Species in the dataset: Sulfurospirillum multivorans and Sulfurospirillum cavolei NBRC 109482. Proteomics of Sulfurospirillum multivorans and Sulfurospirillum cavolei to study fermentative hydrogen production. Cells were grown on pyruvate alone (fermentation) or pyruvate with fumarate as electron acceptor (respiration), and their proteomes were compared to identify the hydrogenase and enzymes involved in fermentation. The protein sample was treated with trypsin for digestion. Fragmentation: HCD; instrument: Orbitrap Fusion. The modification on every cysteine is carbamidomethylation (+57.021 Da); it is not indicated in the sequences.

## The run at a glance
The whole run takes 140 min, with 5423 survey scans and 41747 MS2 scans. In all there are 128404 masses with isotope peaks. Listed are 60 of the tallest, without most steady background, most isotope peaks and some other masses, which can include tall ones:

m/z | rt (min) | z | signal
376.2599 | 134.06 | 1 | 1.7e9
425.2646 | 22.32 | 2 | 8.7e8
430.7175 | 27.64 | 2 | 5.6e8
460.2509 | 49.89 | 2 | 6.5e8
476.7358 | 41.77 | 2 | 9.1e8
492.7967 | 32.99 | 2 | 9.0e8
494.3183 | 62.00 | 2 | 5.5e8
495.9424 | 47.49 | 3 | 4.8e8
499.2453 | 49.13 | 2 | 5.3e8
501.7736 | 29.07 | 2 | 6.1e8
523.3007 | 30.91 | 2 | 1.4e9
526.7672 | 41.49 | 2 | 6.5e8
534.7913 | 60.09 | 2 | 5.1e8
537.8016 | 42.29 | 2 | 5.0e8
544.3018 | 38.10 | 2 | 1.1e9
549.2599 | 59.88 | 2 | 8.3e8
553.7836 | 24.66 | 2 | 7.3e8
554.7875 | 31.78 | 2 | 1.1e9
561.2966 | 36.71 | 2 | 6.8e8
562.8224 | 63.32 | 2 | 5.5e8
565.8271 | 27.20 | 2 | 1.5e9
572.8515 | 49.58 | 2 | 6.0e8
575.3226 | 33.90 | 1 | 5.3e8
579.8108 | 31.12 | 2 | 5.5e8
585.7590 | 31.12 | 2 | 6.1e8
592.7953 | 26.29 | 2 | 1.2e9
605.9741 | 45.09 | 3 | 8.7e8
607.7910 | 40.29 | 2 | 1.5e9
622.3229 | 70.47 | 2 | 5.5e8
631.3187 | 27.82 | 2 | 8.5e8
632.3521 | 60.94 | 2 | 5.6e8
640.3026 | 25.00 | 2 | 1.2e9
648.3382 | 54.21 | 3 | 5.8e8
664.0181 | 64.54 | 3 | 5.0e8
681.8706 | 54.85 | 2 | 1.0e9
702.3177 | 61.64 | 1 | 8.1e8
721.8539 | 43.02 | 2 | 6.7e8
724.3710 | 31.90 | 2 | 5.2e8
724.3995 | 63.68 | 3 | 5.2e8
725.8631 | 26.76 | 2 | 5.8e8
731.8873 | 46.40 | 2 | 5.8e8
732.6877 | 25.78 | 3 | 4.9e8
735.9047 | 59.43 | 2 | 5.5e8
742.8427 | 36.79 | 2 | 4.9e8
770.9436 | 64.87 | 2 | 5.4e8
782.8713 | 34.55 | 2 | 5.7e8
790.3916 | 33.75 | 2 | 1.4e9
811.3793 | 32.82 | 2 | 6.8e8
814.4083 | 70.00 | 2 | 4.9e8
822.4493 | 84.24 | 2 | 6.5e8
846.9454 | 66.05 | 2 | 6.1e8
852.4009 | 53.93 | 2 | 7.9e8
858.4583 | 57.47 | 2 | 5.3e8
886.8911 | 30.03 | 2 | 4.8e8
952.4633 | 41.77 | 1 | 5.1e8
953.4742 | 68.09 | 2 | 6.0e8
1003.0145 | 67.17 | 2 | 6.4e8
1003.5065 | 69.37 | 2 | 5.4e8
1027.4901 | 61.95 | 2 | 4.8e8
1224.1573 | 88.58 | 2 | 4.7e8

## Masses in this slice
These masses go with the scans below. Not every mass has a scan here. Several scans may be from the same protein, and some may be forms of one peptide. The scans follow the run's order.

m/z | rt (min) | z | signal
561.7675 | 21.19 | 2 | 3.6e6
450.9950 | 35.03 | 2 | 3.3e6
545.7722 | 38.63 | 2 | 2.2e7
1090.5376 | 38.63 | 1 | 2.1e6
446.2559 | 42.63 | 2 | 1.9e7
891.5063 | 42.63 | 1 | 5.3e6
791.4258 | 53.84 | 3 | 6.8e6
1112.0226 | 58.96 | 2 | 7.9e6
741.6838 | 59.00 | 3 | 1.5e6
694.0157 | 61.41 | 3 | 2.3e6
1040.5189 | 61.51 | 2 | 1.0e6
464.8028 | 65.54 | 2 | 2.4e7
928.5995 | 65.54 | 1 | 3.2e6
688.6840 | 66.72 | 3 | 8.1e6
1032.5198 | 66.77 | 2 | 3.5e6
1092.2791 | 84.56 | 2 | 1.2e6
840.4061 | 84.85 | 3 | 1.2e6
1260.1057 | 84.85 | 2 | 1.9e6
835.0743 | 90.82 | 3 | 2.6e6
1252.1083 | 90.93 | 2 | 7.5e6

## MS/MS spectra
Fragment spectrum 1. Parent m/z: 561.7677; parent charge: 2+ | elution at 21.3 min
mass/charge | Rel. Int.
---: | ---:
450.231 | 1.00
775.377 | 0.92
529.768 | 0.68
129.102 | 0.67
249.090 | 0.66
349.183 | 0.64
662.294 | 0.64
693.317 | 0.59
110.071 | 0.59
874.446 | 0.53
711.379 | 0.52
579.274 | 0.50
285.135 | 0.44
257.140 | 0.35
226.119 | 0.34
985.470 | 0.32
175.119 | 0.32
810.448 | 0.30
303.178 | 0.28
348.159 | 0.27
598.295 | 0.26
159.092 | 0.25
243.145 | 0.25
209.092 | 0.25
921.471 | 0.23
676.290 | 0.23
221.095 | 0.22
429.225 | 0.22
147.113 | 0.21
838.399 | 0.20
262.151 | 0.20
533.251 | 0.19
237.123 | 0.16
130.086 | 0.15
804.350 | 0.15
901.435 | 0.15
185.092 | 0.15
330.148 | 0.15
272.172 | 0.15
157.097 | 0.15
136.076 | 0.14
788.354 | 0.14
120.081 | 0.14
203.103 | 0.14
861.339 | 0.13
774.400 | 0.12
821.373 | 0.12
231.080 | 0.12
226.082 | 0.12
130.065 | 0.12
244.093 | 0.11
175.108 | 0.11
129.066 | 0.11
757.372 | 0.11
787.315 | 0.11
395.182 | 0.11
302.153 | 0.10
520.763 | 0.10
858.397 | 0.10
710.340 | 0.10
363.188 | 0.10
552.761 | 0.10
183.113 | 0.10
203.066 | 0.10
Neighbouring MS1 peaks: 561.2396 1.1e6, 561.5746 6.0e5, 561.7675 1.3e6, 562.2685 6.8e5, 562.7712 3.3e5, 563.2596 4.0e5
Ions assigned: y1+ (175.119); b2-CH4SO+ (185.092); a2+ (221.095); b2-H2O+ (231.080); b2+ (249.090); y2+ (272.172); b3-H2O+ (330.148); b3+ (348.159); prec-CH4SO++ (529.768); y4+ (533.251); prec-H2O++ (552.761); y5-CH4SO+ (598.295); y5+ (662.294); y6-CH4SO+ (711.379); y6-H2O+ (757.372); y6+ (775.377); y7-CH4SO+ (810.448); y7+ (874.446)
Possible sequences: {"M[+15.9949]TVIEM[+15.9949]NPR": "almost certain, 99%"}
Protein: Carbamoyl phosphate synthase large chain (carB, A0AA86E1A4)

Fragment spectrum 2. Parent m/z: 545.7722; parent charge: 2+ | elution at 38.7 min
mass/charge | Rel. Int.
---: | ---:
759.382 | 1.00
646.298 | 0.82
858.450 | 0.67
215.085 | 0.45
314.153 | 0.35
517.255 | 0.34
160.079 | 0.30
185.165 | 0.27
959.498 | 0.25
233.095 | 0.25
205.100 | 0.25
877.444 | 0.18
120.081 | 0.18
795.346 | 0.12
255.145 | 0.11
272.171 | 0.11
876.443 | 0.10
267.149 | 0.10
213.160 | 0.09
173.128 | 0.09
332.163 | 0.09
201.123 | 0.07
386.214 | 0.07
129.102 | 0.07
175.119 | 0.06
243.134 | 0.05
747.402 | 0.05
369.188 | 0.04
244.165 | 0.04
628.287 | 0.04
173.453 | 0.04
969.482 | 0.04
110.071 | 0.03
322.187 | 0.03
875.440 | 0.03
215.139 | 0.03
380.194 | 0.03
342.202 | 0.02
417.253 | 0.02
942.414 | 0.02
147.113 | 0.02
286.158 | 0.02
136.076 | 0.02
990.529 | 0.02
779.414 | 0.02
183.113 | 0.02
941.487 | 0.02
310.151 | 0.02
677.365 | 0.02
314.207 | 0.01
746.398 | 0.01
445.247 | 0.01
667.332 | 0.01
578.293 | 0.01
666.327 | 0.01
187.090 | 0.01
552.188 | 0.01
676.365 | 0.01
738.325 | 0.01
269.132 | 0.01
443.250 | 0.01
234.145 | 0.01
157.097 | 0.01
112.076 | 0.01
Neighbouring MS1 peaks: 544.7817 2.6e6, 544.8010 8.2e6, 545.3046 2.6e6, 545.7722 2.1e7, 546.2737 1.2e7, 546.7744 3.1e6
Ions assigned: internal-TV-CO (173.128); y1+ (175.119); internal-TV-H2O (183.113); internal-VI-CO (185.165); internal-TV (201.123); a2+ (205.100); internal-VI (213.160); b2-H2O+ (215.085); internal-IE-CO (215.139); b2+ (233.095); internal-IE (243.134); y2-NH3+ (255.145); y2+ (272.171); b3-H2O+ (314.153); internal-TVI (314.207); b3+ (332.163); internal-VIE (342.202); y3-NH3+ (369.188); y6++ (380.194); y3+ (386.214); a4+ (417.253); internal-TVIE (443.250); b4+ (445.247); y4+ (517.255); y5-H2O+ (628.287); y5+ (646.298); y6+ (759.382); y7+ (858.450); y8-H2O+ (941.487); y8+ (959.498)
Possible sequences: {"MTVIEMNPR": "almost certain, 99%"}
Protein: Carbamoyl phosphate synthase large chain (carB, A0AA86E1A4)

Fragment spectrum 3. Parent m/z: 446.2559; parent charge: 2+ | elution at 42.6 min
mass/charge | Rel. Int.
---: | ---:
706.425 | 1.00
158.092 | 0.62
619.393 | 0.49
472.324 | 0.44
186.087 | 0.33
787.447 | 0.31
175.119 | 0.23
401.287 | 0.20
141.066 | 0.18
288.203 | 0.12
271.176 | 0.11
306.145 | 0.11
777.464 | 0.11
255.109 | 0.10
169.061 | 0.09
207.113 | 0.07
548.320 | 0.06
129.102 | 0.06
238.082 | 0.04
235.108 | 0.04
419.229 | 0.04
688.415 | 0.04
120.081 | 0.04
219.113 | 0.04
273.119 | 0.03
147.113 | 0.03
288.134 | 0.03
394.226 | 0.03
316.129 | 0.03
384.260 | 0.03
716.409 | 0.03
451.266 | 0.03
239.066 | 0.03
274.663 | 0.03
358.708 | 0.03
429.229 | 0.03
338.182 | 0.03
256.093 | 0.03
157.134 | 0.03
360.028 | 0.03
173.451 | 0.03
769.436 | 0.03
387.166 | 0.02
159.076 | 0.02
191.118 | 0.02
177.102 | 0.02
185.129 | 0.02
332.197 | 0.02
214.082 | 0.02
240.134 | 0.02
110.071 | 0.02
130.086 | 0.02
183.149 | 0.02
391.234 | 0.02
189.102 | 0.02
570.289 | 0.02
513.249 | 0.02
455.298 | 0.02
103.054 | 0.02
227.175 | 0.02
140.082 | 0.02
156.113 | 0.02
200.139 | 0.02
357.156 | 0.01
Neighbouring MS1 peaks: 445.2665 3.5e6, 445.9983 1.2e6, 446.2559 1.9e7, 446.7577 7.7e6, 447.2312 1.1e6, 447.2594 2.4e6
Ions assigned: imm(F) (120.081); internal-AS-H2O (141.066); internal-AI-CO (157.134); a2+ (158.092); internal-AS (159.076); b2-NH3+ (169.061); y1+ (175.119); internal-AI (185.129); b2+ (186.087); internal-FA-CO (191.118); internal-SF-CO (207.113); internal-FA (219.113); internal-IL (227.175); internal-SF (235.108); b3-H2O+ (255.109); b3-NH3+ (256.093); y2-NH3+ (271.176); b3+ (273.119); internal-ASF-H2O (288.134); y2+ (288.203); internal-ASF (306.145); internal-FAI (332.197); y3-NH3+ (384.260); y3+ (401.287); internal-SFAI (419.229); y4-NH3+ (455.298); y4+ (472.324); y5+ (619.393); y6-H2O+ (688.415); y6+ (706.425); y7+ (777.464)
Possible sequences: {"NASFAILR": "almost certain, 99%"}
Protein: Carbamoyl phosphate synthase large chain (carB, A0AA86E1A4)

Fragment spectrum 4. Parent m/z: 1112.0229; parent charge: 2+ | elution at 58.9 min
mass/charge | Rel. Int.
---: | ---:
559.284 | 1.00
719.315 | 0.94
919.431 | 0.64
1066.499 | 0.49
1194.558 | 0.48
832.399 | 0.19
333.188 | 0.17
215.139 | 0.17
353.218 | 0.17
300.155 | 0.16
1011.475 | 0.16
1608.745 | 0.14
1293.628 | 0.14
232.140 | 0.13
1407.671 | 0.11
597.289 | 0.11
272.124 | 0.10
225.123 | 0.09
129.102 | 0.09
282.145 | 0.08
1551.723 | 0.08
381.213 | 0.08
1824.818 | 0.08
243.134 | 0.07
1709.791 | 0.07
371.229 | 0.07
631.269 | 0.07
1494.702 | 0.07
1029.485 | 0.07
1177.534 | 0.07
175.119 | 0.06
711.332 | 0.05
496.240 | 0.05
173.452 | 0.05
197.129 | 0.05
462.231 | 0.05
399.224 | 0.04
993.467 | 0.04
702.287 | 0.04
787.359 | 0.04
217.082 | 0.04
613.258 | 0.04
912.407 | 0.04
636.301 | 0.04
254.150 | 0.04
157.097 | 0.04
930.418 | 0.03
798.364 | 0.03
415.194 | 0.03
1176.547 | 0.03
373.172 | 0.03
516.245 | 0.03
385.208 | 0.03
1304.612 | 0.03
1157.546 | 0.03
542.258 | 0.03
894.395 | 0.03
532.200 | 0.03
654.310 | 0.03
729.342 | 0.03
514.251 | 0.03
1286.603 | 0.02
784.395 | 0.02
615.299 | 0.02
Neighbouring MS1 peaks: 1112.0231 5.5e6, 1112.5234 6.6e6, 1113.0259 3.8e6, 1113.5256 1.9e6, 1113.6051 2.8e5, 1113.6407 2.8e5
Ions assigned: internal-GV-CO (129.102); internal-GV (157.097); y1+ (175.119); a2+ (215.139); internal-DT (217.082); b2-H2O+ (225.123); y2+ (232.140); b2+ (243.134); internal-GVD (272.124); b3-H2O+ (282.145); b3+ (300.155); y3+ (333.188); a4+ (371.229); internal-GVDT (373.172); b4-H2O+ (381.213); internal-IGVD (385.208); b4+ (399.224); y4+ (462.231); b5-H2O+ (496.240); b5+ (514.251); y5-NH3+ (542.258); y5+ (559.284); b6-H2O+ (597.289); b6+ (615.299); b7-H2O+ (654.310); y6-NH3+ (702.287); b8-H2O+ (711.332); y6+ (719.315); b8+ (729.342); b9-H2O+ (798.364); y7+ (832.399); b10-H2O+ (912.407); y8+ (919.431); b10+ (930.418); b11-H2O+ (1011.475); b11+ (1029.485); y9+ (1066.499); b12+ (1157.546); y10-H2O+ (1176.547); y10-NH3+ (1177.534); y10+ (1194.558); b13-H2O+ (1286.603); y11+ (1293.628); b13+ (1304.612); y12+ (1407.671); y13+ (1494.702); y14+ (1551.723); y15+ (1608.745); y16+ (1709.791); y17+ (1824.818)
Possible sequences: {"EIGVDTGGSNVQFSICPETGR": "almost certain, 99%"}
Protein: Carbamoyl phosphate synthase large chain (carB, A0AA86E1A4)

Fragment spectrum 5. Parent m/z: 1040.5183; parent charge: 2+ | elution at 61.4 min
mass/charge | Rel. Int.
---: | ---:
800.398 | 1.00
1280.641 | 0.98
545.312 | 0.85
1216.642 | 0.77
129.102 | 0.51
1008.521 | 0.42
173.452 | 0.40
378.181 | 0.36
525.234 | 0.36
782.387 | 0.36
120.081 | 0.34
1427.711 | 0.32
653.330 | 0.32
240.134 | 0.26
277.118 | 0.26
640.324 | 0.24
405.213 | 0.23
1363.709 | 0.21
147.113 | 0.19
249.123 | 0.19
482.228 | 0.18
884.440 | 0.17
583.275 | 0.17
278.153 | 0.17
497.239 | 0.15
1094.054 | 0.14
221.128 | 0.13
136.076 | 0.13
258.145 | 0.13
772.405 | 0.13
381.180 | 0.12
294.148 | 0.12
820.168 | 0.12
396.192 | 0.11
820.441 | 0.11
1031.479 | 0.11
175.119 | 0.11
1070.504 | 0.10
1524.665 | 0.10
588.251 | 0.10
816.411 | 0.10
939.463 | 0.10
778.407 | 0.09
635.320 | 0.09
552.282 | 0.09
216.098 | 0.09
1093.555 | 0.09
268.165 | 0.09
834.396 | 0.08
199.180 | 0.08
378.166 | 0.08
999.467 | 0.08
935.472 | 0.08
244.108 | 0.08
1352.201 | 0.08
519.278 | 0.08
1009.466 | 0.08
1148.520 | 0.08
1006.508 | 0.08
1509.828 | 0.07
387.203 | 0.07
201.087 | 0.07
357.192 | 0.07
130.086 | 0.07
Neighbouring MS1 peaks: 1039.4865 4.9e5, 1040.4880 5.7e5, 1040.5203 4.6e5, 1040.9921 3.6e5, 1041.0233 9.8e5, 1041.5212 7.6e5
Ions assigned: imm(F) (120.081); y1-H2O+ (129.102); y1-NH3+ (130.086); y1+ (147.113); a2+ (221.128); internal-EK-H2O (240.134); b2+ (249.123); internal-EK (258.145); y2-NH3+ (277.118); y2+ (294.148); internal-TFE (378.166); b3-H2O+ (378.181); y3+ (381.180); internal-FEK-H2O (387.203); b3+ (396.192); internal-FEK (405.213); y4+ (482.228); a4+ (497.239); y5-CH4SO+ (519.278); b4+ (525.234); internal-FEKF (552.282); y5+ (583.275); b5-H2O+ (635.320); b5+ (653.330); a6+ (772.405); y14++ (778.407); b6-H2O+ (782.387); b6+ (800.398); y8-CH4SO+ (820.441); y8+ (884.440); y9-CH4SO+ (935.472); y9+ (999.467); y10-CH4SO+ (1006.508); prec-CH4SO++ (1008.521); y10+ (1070.504); y12-CH4SO+ (1216.642); y12+ (1280.641); y13-CH4SO+ (1363.709); y13+ (1427.711)
Possible sequences: {"FTFEKFPLADSTLTTSM[+15.9949]K": "almost certain, 99%"}
Protein: Carbamoyl phosphate synthase large chain (carB, A0AA86E1A4)

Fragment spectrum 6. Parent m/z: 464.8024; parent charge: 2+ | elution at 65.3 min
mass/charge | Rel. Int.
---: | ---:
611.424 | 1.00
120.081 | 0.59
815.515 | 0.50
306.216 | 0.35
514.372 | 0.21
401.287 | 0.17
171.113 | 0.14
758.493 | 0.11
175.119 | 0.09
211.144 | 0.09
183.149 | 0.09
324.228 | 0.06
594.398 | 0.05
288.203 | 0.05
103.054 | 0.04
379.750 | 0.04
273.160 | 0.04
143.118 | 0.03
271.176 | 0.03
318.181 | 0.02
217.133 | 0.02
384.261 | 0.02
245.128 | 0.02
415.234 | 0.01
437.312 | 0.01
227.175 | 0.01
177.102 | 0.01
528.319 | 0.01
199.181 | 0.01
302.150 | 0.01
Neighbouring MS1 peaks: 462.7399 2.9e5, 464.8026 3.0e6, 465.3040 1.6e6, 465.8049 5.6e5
Ions assigned: imm(F) (120.081); a2+ (143.118); b2+ (171.113); y1+ (175.119); internal-PL-CO (183.149); internal-LI-CO (199.181); internal-PL (211.144); internal-FP-CO (217.133); internal-LI (227.175); internal-FP (245.128); y2-NH3+ (271.176); y2+ (288.203); internal-GFP (302.150); y5++ (306.216); b3+ (318.181); internal-PLI (324.228); y6++ (379.750); y3-NH3+ (384.261); y3+ (401.287); b4+ (415.234); internal-PLII (437.312); y4+ (514.372); b5+ (528.319); y5-NH3+ (594.398); y5+ (611.424); y6+ (758.493); y7+ (815.515)
Possible sequences: {"IGFPLIIR": "almost certain, 99%"}
Protein: Carbamoyl phosphate synthase large chain (carB, A0AA86E1A4)

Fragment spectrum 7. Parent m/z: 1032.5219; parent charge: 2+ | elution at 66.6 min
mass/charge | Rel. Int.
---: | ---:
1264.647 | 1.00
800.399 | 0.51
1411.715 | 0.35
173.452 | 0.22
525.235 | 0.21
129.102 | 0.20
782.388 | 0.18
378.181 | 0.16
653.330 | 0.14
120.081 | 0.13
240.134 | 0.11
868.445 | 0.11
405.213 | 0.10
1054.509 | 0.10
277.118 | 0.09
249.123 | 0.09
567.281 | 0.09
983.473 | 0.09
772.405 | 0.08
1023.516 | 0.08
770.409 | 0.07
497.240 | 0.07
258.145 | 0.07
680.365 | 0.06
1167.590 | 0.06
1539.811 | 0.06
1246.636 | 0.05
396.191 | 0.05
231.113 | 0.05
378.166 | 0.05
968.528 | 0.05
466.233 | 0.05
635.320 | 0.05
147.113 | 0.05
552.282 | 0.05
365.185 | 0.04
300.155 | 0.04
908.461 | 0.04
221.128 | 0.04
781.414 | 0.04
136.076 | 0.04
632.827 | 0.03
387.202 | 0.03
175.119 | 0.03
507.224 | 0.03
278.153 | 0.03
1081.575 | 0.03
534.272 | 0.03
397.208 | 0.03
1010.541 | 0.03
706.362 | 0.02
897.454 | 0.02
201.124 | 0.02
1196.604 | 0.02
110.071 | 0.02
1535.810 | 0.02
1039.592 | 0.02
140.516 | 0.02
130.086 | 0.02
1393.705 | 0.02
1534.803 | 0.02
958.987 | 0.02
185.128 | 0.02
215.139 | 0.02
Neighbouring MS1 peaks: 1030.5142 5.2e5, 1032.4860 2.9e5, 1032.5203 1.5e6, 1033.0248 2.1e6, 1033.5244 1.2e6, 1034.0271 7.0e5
Against scan 5, this peptide measures about 15.99 Da lighter. Shared peaks include scan 5's b2+, b3+, b4+, b5+, b6+ and y1+. Shifted by that mass: scan 5's y2+ to 278.153, y3+ to 365.185, y4+ to 466.233, y5+ to 567.281, y8+ to 868.445.
Ions assigned: imm(F) (120.081); y1-H2O+ (129.102); y1-NH3+ (130.086); y1+ (147.113); internal-LA (185.128); internal-TL (215.139); a2+ (221.128); b2-H2O+ (231.113); internal-EK-H2O (240.134); b2+ (249.123); internal-EK (258.145); internal-FE (277.118); y2+ (278.153); internal-LAD (300.155); y3+ (365.185); internal-TFE (378.166); b3-H2O+ (378.181); internal-FEK-H2O (387.202); b3+ (396.191); internal-PLAD (397.208); internal-FEK (405.213); y4+ (466.233); a4+ (497.240); b4-H2O+ (507.224); b4+ (525.235); internal-FEKF (552.282); y5+ (567.281); y12++ (632.827); b5-H2O+ (635.320); b5+ (653.330); y6+ (680.365); y13++ (706.362); y14++ (770.409); a6+ (772.405); y7+ (781.414); b6-H2O+ (782.388); b6+ (800.399); y8+ (868.445); b7+ (897.454); y16++ (908.461); y17++ (958.987); y9+ (983.473); b8+ (1010.541); prec-H2O++ (1023.516); y10+ (1054.509); b9+ (1081.575); y11+ (1167.590); b10+ (1196.604); y12-H2O+ (1246.636); y12+ (1264.647); y13-H2O+ (1393.705); y13+ (1411.715); y14+ (1539.811)
Possible sequences: {"FTFEKFPLADSTLTTSMK": "almost certain, 99%"}
Protein: Carbamoyl phosphate synthase large chain (carB, A0AA86E1A4)

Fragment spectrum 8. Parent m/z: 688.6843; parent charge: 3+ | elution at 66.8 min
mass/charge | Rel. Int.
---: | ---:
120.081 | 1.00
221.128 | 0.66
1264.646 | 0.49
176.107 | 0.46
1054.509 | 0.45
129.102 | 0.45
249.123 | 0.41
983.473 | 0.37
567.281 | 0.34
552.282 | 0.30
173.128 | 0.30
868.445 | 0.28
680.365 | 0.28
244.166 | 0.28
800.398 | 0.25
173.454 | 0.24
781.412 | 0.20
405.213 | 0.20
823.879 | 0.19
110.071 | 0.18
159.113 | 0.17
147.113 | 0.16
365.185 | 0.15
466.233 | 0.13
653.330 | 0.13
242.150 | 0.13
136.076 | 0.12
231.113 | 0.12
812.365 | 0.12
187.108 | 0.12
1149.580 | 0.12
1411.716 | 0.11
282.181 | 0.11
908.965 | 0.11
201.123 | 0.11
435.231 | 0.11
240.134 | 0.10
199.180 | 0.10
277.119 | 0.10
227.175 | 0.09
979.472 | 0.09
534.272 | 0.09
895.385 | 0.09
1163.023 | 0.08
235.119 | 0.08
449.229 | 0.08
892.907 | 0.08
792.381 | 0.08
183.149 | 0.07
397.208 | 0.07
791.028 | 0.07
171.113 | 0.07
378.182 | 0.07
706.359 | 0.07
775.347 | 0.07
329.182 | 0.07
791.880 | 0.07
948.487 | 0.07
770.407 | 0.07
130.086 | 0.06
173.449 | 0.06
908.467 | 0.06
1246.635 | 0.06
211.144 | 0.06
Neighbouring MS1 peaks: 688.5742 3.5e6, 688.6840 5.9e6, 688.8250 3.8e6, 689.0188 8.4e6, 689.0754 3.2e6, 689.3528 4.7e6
The same neutral mass as scan 7, in a different charge state and at about the same time. Recurring here: that scan's y8+, y9+, y10+, y12+, y13+, y13++, y14++ and y16++.
Ions assigned: imm(F) (120.081); y1-H2O+ (129.102); y1-NH3+ (130.086); y1+ (147.113); internal-PL-CO (183.149); internal-PL (211.144); a2+ (221.128); b2-H2O+ (231.113); b2+ (249.123); internal-FE (277.119); internal-PLA (282.181); y3+ (365.185); b3-H2O+ (378.182); internal-PLAD (397.208); internal-FEK (405.213); b7++ (449.229); y4+ (466.233); internal-FEKF (552.282); y5+ (567.281); b5+ (653.330); y6+ (680.365); y13++ (706.359); y14++ (770.407); y7+ (781.412); b6+ (800.398); y8+ (868.445); y16++ (908.467); y16++ M+1 (908.965); y9+ (983.473); y10+ (1054.509); y11-H2O+ (1149.580); y12-H2O+ (1246.635); y12+ (1264.646); y13+ (1411.716)
Possible sequences: {"FTFEKFPLADSTLTTSMK": "almost certain, 99%"}
Protein: Carbamoyl phosphate synthase large chain (carB, A0AA86E1A4)

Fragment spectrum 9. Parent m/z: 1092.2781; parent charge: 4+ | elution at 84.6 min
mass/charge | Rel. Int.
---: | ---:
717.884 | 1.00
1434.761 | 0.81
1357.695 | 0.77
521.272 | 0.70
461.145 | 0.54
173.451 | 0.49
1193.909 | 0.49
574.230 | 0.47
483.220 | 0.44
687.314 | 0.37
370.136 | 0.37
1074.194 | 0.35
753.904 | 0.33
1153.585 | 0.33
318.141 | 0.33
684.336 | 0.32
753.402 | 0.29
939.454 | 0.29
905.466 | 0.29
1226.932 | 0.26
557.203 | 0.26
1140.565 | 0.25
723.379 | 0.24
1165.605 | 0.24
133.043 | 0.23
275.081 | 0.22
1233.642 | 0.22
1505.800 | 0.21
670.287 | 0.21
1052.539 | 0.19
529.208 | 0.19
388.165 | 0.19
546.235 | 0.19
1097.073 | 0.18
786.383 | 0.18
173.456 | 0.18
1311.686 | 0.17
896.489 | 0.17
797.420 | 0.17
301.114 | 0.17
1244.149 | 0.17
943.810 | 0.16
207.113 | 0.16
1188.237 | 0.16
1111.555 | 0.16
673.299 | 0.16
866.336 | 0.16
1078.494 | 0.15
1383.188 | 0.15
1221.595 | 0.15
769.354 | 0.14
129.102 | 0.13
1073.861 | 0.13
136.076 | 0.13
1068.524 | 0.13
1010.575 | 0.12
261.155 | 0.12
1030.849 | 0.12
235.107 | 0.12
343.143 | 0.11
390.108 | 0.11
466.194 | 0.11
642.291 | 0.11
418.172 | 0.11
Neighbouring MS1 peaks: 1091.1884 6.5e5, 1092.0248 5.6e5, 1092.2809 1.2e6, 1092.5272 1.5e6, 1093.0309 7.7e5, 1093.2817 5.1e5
Ions assigned: imm(C(cam)) (133.043); imm(Y) (136.076); internal-NC (275.081); b3+ (301.114); internal-NCI (388.165); internal-DNC (390.108); b4+ (461.145); a5+ (546.235); b5-NH3+ (557.203); b5+ (574.230); b6-NH3+ (670.287); b6+ (687.314); y12++ (717.884); y5+ (723.379); y13++ (753.402); y13++ M+1 (753.904); b7-NH3+ (769.354); b7+ (786.383); y25+++ (905.466); y7+ (939.454); y26+++ (943.810); y28+++ (1030.849); y8+ (1052.539); y29+++ (1073.861); y29+++ M+1 (1074.194); y20++ (1097.073); y30+++ (1111.555); y31+++ (1140.565); y9+ (1153.585); y21++ (1165.605); y32+++ (1193.909); y33+++ (1226.932); y25++ (1357.695); y12+ (1434.761); y13+ (1505.800)
Possible sequences: {"ADNCIIVCSIENFDPMGVHTGDSITIAPALTLTDKEYQR isolated at M+1": "highly likely, 95%"}
Protein: Carbamoyl phosphate synthase large chain (carB, A0AA86E1A4)

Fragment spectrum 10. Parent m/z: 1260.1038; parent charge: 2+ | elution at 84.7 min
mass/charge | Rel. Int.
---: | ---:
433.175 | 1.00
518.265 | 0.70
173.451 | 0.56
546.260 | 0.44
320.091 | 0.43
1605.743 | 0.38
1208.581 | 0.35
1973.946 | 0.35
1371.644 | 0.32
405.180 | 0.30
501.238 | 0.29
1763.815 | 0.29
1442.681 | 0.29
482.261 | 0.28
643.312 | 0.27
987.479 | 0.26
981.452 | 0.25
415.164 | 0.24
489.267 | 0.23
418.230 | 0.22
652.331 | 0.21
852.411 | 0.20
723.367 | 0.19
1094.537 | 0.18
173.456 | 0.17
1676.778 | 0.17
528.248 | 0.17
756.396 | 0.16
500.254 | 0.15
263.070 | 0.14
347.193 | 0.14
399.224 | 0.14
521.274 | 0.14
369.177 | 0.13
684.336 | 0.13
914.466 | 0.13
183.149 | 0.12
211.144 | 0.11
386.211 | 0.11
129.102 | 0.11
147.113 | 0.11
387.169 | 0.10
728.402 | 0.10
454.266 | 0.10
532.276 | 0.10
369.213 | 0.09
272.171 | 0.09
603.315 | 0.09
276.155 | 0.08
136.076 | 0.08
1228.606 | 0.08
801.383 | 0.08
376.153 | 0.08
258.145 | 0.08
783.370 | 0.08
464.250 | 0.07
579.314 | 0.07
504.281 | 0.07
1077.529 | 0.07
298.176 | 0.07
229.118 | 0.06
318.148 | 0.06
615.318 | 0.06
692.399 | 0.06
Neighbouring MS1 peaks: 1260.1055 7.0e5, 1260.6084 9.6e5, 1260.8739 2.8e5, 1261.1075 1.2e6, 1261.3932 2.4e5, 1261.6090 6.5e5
Ions assigned: y1-H2O+ (129.102); imm(Y) (136.076); y1+ (147.113); internal-LP-CO (183.149); internal-LP (211.144); internal-DL (229.118); y2-H2O+ (258.145); internal-M[+15.9949]D (263.070); y2+ (276.155); internal-PIS (298.176); b3+ (318.148); internal-GM[+15.9949]D (320.091); y3+ (347.193); b4-CH4SO+ (369.177); internal-PISA (369.213); internal-M[+15.9949]DL (376.153); a4+ (405.180); b4-H2O+ (415.164); y4+ (418.230); b4+ (433.175); b5-CH4SO+ (482.261); y5+ (489.267); a5+ (518.265); b5-H2O+ (528.248); internal-PISAY (532.276); b5+ (546.260); b6-CH4SO+ (579.314); internal-PISAYA (603.315); a6+ (615.318); b6+ (643.312); y6+ (652.331); b7-CH4SO+ (692.399); y7+ (723.367); a7+ (728.402); b7+ (756.396); y8+ (852.411); b9+ (914.466); y9+ (981.452); y18++ (987.479); b10+ (1077.529); y10+ (1094.537); y11+ (1208.581); y12+ (1371.644); y13+ (1442.681); y14+ (1605.743); y15+ (1676.778); y16+ (1763.815); y18+ (1973.946)
Possible sequences: {"IGM[+15.9949]DLPISAYAYNLEEAYAAAEK": "almost certain, 99%"}
Protein: Carbamoyl phosphate synthase large chain (carB, A0AA86E1A4)

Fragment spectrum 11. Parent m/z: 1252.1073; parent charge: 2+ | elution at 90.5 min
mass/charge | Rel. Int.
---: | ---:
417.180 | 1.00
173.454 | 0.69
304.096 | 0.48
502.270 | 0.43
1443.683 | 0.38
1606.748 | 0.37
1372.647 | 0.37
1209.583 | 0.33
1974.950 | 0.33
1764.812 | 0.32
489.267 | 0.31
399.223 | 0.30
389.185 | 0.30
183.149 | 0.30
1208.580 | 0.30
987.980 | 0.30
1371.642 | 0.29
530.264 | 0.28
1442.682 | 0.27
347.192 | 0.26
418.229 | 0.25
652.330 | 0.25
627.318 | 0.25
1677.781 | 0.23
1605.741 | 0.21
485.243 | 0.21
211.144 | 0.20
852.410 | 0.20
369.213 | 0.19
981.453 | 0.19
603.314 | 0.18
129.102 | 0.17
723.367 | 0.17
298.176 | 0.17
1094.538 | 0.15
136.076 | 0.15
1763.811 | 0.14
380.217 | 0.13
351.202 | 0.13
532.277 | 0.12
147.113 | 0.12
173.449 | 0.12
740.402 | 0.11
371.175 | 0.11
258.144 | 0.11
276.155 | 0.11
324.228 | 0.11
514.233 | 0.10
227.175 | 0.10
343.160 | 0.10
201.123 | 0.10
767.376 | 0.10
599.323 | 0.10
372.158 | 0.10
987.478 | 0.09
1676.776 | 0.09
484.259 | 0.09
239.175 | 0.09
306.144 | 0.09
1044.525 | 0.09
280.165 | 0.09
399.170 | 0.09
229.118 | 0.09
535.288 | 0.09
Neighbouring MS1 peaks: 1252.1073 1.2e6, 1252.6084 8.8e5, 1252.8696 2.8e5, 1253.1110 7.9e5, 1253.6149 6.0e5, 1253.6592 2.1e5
Relative to scan 10, this peptide measures about 15.99 Da lighter. The peaks in common include that scan's y10+, y11+, y12+, y13+, y14+, y15+, y16+ and y18++. Moved by the same mass: that scan's b4+ to 417.180, b5+ to 530.264, b6+ to 627.318, b7+ to 740.402.
Ions assigned: y1-H2O+ (129.102); imm(Y) (136.076); y1+ (147.113); y2-H2O+ (258.144); y2+ (276.155); internal-PIS-H2O (280.165); internal-PIS (298.176); internal-GMD (304.096); internal-AYA (306.144); internal-LPI (324.228); internal-AAAE (343.160); y3+ (347.192); internal-PISA (369.213); a4+ (389.185); b4-H2O+ (399.170); b4+ (417.180); y4+ (418.229); y5+ (489.267); a5+ (502.270); b5+ (530.264); internal-PISAY (532.277); a6+ (599.323); internal-PISAYA (603.314); b6+ (627.318); y6+ (652.330); y7+ (723.367); b7+ (740.402); y8+ (852.410); y9+ (981.453); y18++ (987.478); y10+ (1094.538); y11+ (1208.580); y11+ M+1 (1209.583); y12+ (1371.642); y12+ M+1 (1372.647); y13+ (1442.682); y13+ M+1 (1443.683); y14+ (1605.741); y14+ M+1 (1606.748); y15+ (1676.776); y16+ (1763.811)
Possible sequences: {"IGMDLPISAYAYNLEEAYAAAEK": "almost certain, 99%"}
Protein: Carbamoyl phosphate synthase large chain (carB, A0AA86E1A4)

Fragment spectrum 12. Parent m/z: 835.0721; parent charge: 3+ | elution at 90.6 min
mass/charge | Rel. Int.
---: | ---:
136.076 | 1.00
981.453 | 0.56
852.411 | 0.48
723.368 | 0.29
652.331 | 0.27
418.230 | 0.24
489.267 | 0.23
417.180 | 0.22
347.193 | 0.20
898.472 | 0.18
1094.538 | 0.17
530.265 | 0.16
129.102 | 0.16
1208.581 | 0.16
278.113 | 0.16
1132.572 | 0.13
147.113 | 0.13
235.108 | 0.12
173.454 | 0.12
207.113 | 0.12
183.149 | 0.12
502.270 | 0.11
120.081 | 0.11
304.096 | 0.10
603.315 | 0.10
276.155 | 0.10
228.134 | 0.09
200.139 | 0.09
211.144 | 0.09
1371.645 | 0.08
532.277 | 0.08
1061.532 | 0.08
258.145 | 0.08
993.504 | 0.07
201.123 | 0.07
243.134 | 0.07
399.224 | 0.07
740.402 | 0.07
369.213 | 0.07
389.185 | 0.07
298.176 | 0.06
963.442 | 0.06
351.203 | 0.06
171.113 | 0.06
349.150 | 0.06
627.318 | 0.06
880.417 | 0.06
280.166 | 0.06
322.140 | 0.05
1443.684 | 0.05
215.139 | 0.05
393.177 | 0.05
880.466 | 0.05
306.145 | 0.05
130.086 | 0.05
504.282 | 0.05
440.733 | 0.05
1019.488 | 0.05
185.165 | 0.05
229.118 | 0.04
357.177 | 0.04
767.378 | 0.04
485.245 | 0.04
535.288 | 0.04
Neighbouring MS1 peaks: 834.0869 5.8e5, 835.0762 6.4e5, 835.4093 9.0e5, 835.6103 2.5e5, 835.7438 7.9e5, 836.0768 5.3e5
Same neutral mass as scan 11, in a different charge state and at about the same time. Recurring here: scan 11's y5+, y6+, y7+, y8+, y9+, y10+, y11+ and y12+.
Ions assigned: y1-H2O+ (129.102); y1-NH3+ (130.086); imm(Y) (136.076); y1+ (147.113); b2+ (171.113); internal-LP-CO (183.149); internal-NL-CO (200.139); internal-IS (201.123); internal-AY-CO (207.113); internal-LP (211.144); internal-LE-CO (215.139); internal-NL (228.134); internal-DL (229.118); internal-AY (235.108); internal-LE (243.134); y2-H2O+ (258.145); y2+ (276.155); internal-YN (278.113); internal-PIS-H2O (280.166); internal-PIS (298.176); internal-GMD (304.096); internal-AYA (306.145); internal-SAY (322.140); y3+ (347.193); internal-AYN (349.150); internal-NLE (357.177); internal-PISA (369.213); a4+ (389.185); internal-SAYA (393.177); b4+ (417.180); y4+ (418.230); y5+ (489.267); a5+ (502.270); b5+ (530.265); internal-PISAY (532.277); internal-PISAYA (603.315); b6+ (627.318); y6+ (652.331); y7+ (723.368); b7+ (740.402); y8+ (852.411); b9-H2O+ (880.466); b9+ (898.472); y9-H2O+ (963.442); y9+ (981.453); b10+ (1061.532); y10+ (1094.538); b11+ (1132.572); y11+ (1208.581); y12+ (1371.645)
Possible sequences: {"IGMDLPISAYAYNLEEAYAAAEK": "almost certain, 99%"}
Protein: Carbamoyl phosphate synthase large chain (carB, A0AA86E1A4)

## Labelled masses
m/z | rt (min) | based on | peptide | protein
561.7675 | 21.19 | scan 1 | M[+15.9949]TVIEM[+15.9949]NPR | carB
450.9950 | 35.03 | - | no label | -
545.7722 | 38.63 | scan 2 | MTVIEMNPR | carB
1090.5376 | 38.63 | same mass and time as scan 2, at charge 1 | MTVIEMNPR | carB
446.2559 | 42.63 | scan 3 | NASFAILR | carB
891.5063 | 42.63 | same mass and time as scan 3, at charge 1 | NASFAILR | carB
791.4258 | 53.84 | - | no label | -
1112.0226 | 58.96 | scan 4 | EIGVDTGGSNVQFSICPETGR | carB
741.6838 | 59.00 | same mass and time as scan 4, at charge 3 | EIGVDTGGSNVQFSICPETGR | carB
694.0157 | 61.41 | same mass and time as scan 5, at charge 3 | FTFEKFPLADSTLTTSM[+15.9949]K | carB
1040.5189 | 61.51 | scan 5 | FTFEKFPLADSTLTTSM[+15.9949]K | carB
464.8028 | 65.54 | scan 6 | IGFPLIIR | carB
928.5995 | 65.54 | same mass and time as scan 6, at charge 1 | IGFPLIIR | carB
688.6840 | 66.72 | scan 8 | FTFEKFPLADSTLTTSMK | carB
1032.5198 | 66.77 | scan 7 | FTFEKFPLADSTLTTSMK | carB
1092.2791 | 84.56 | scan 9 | ADNCIIVCSIENFDPMGVHTGDSITIAPALTLTDKEYQR isolated at M+1 | carB
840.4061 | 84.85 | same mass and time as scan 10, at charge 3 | IGM[+15.9949]DLPISAYAYNLEEAYAAAEK | carB
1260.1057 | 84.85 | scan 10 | IGM[+15.9949]DLPISAYAYNLEEAYAAAEK | carB
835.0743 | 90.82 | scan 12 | IGMDLPISAYAYNLEEAYAAAEK | carB
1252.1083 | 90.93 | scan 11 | IGMDLPISAYAYNLEEAYAAAEK | carB

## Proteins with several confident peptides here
- Scans 1, 2, 3, 4, 5, 6, 7, 8, 9, 10, 11 and 12: 7 peptides of Carbamoyl phosphate synthase large chain (carB, A0AA86E1A4). These scans cover residues 137-167, 223-261, 264-301 and 358-375 of its 1085 residues.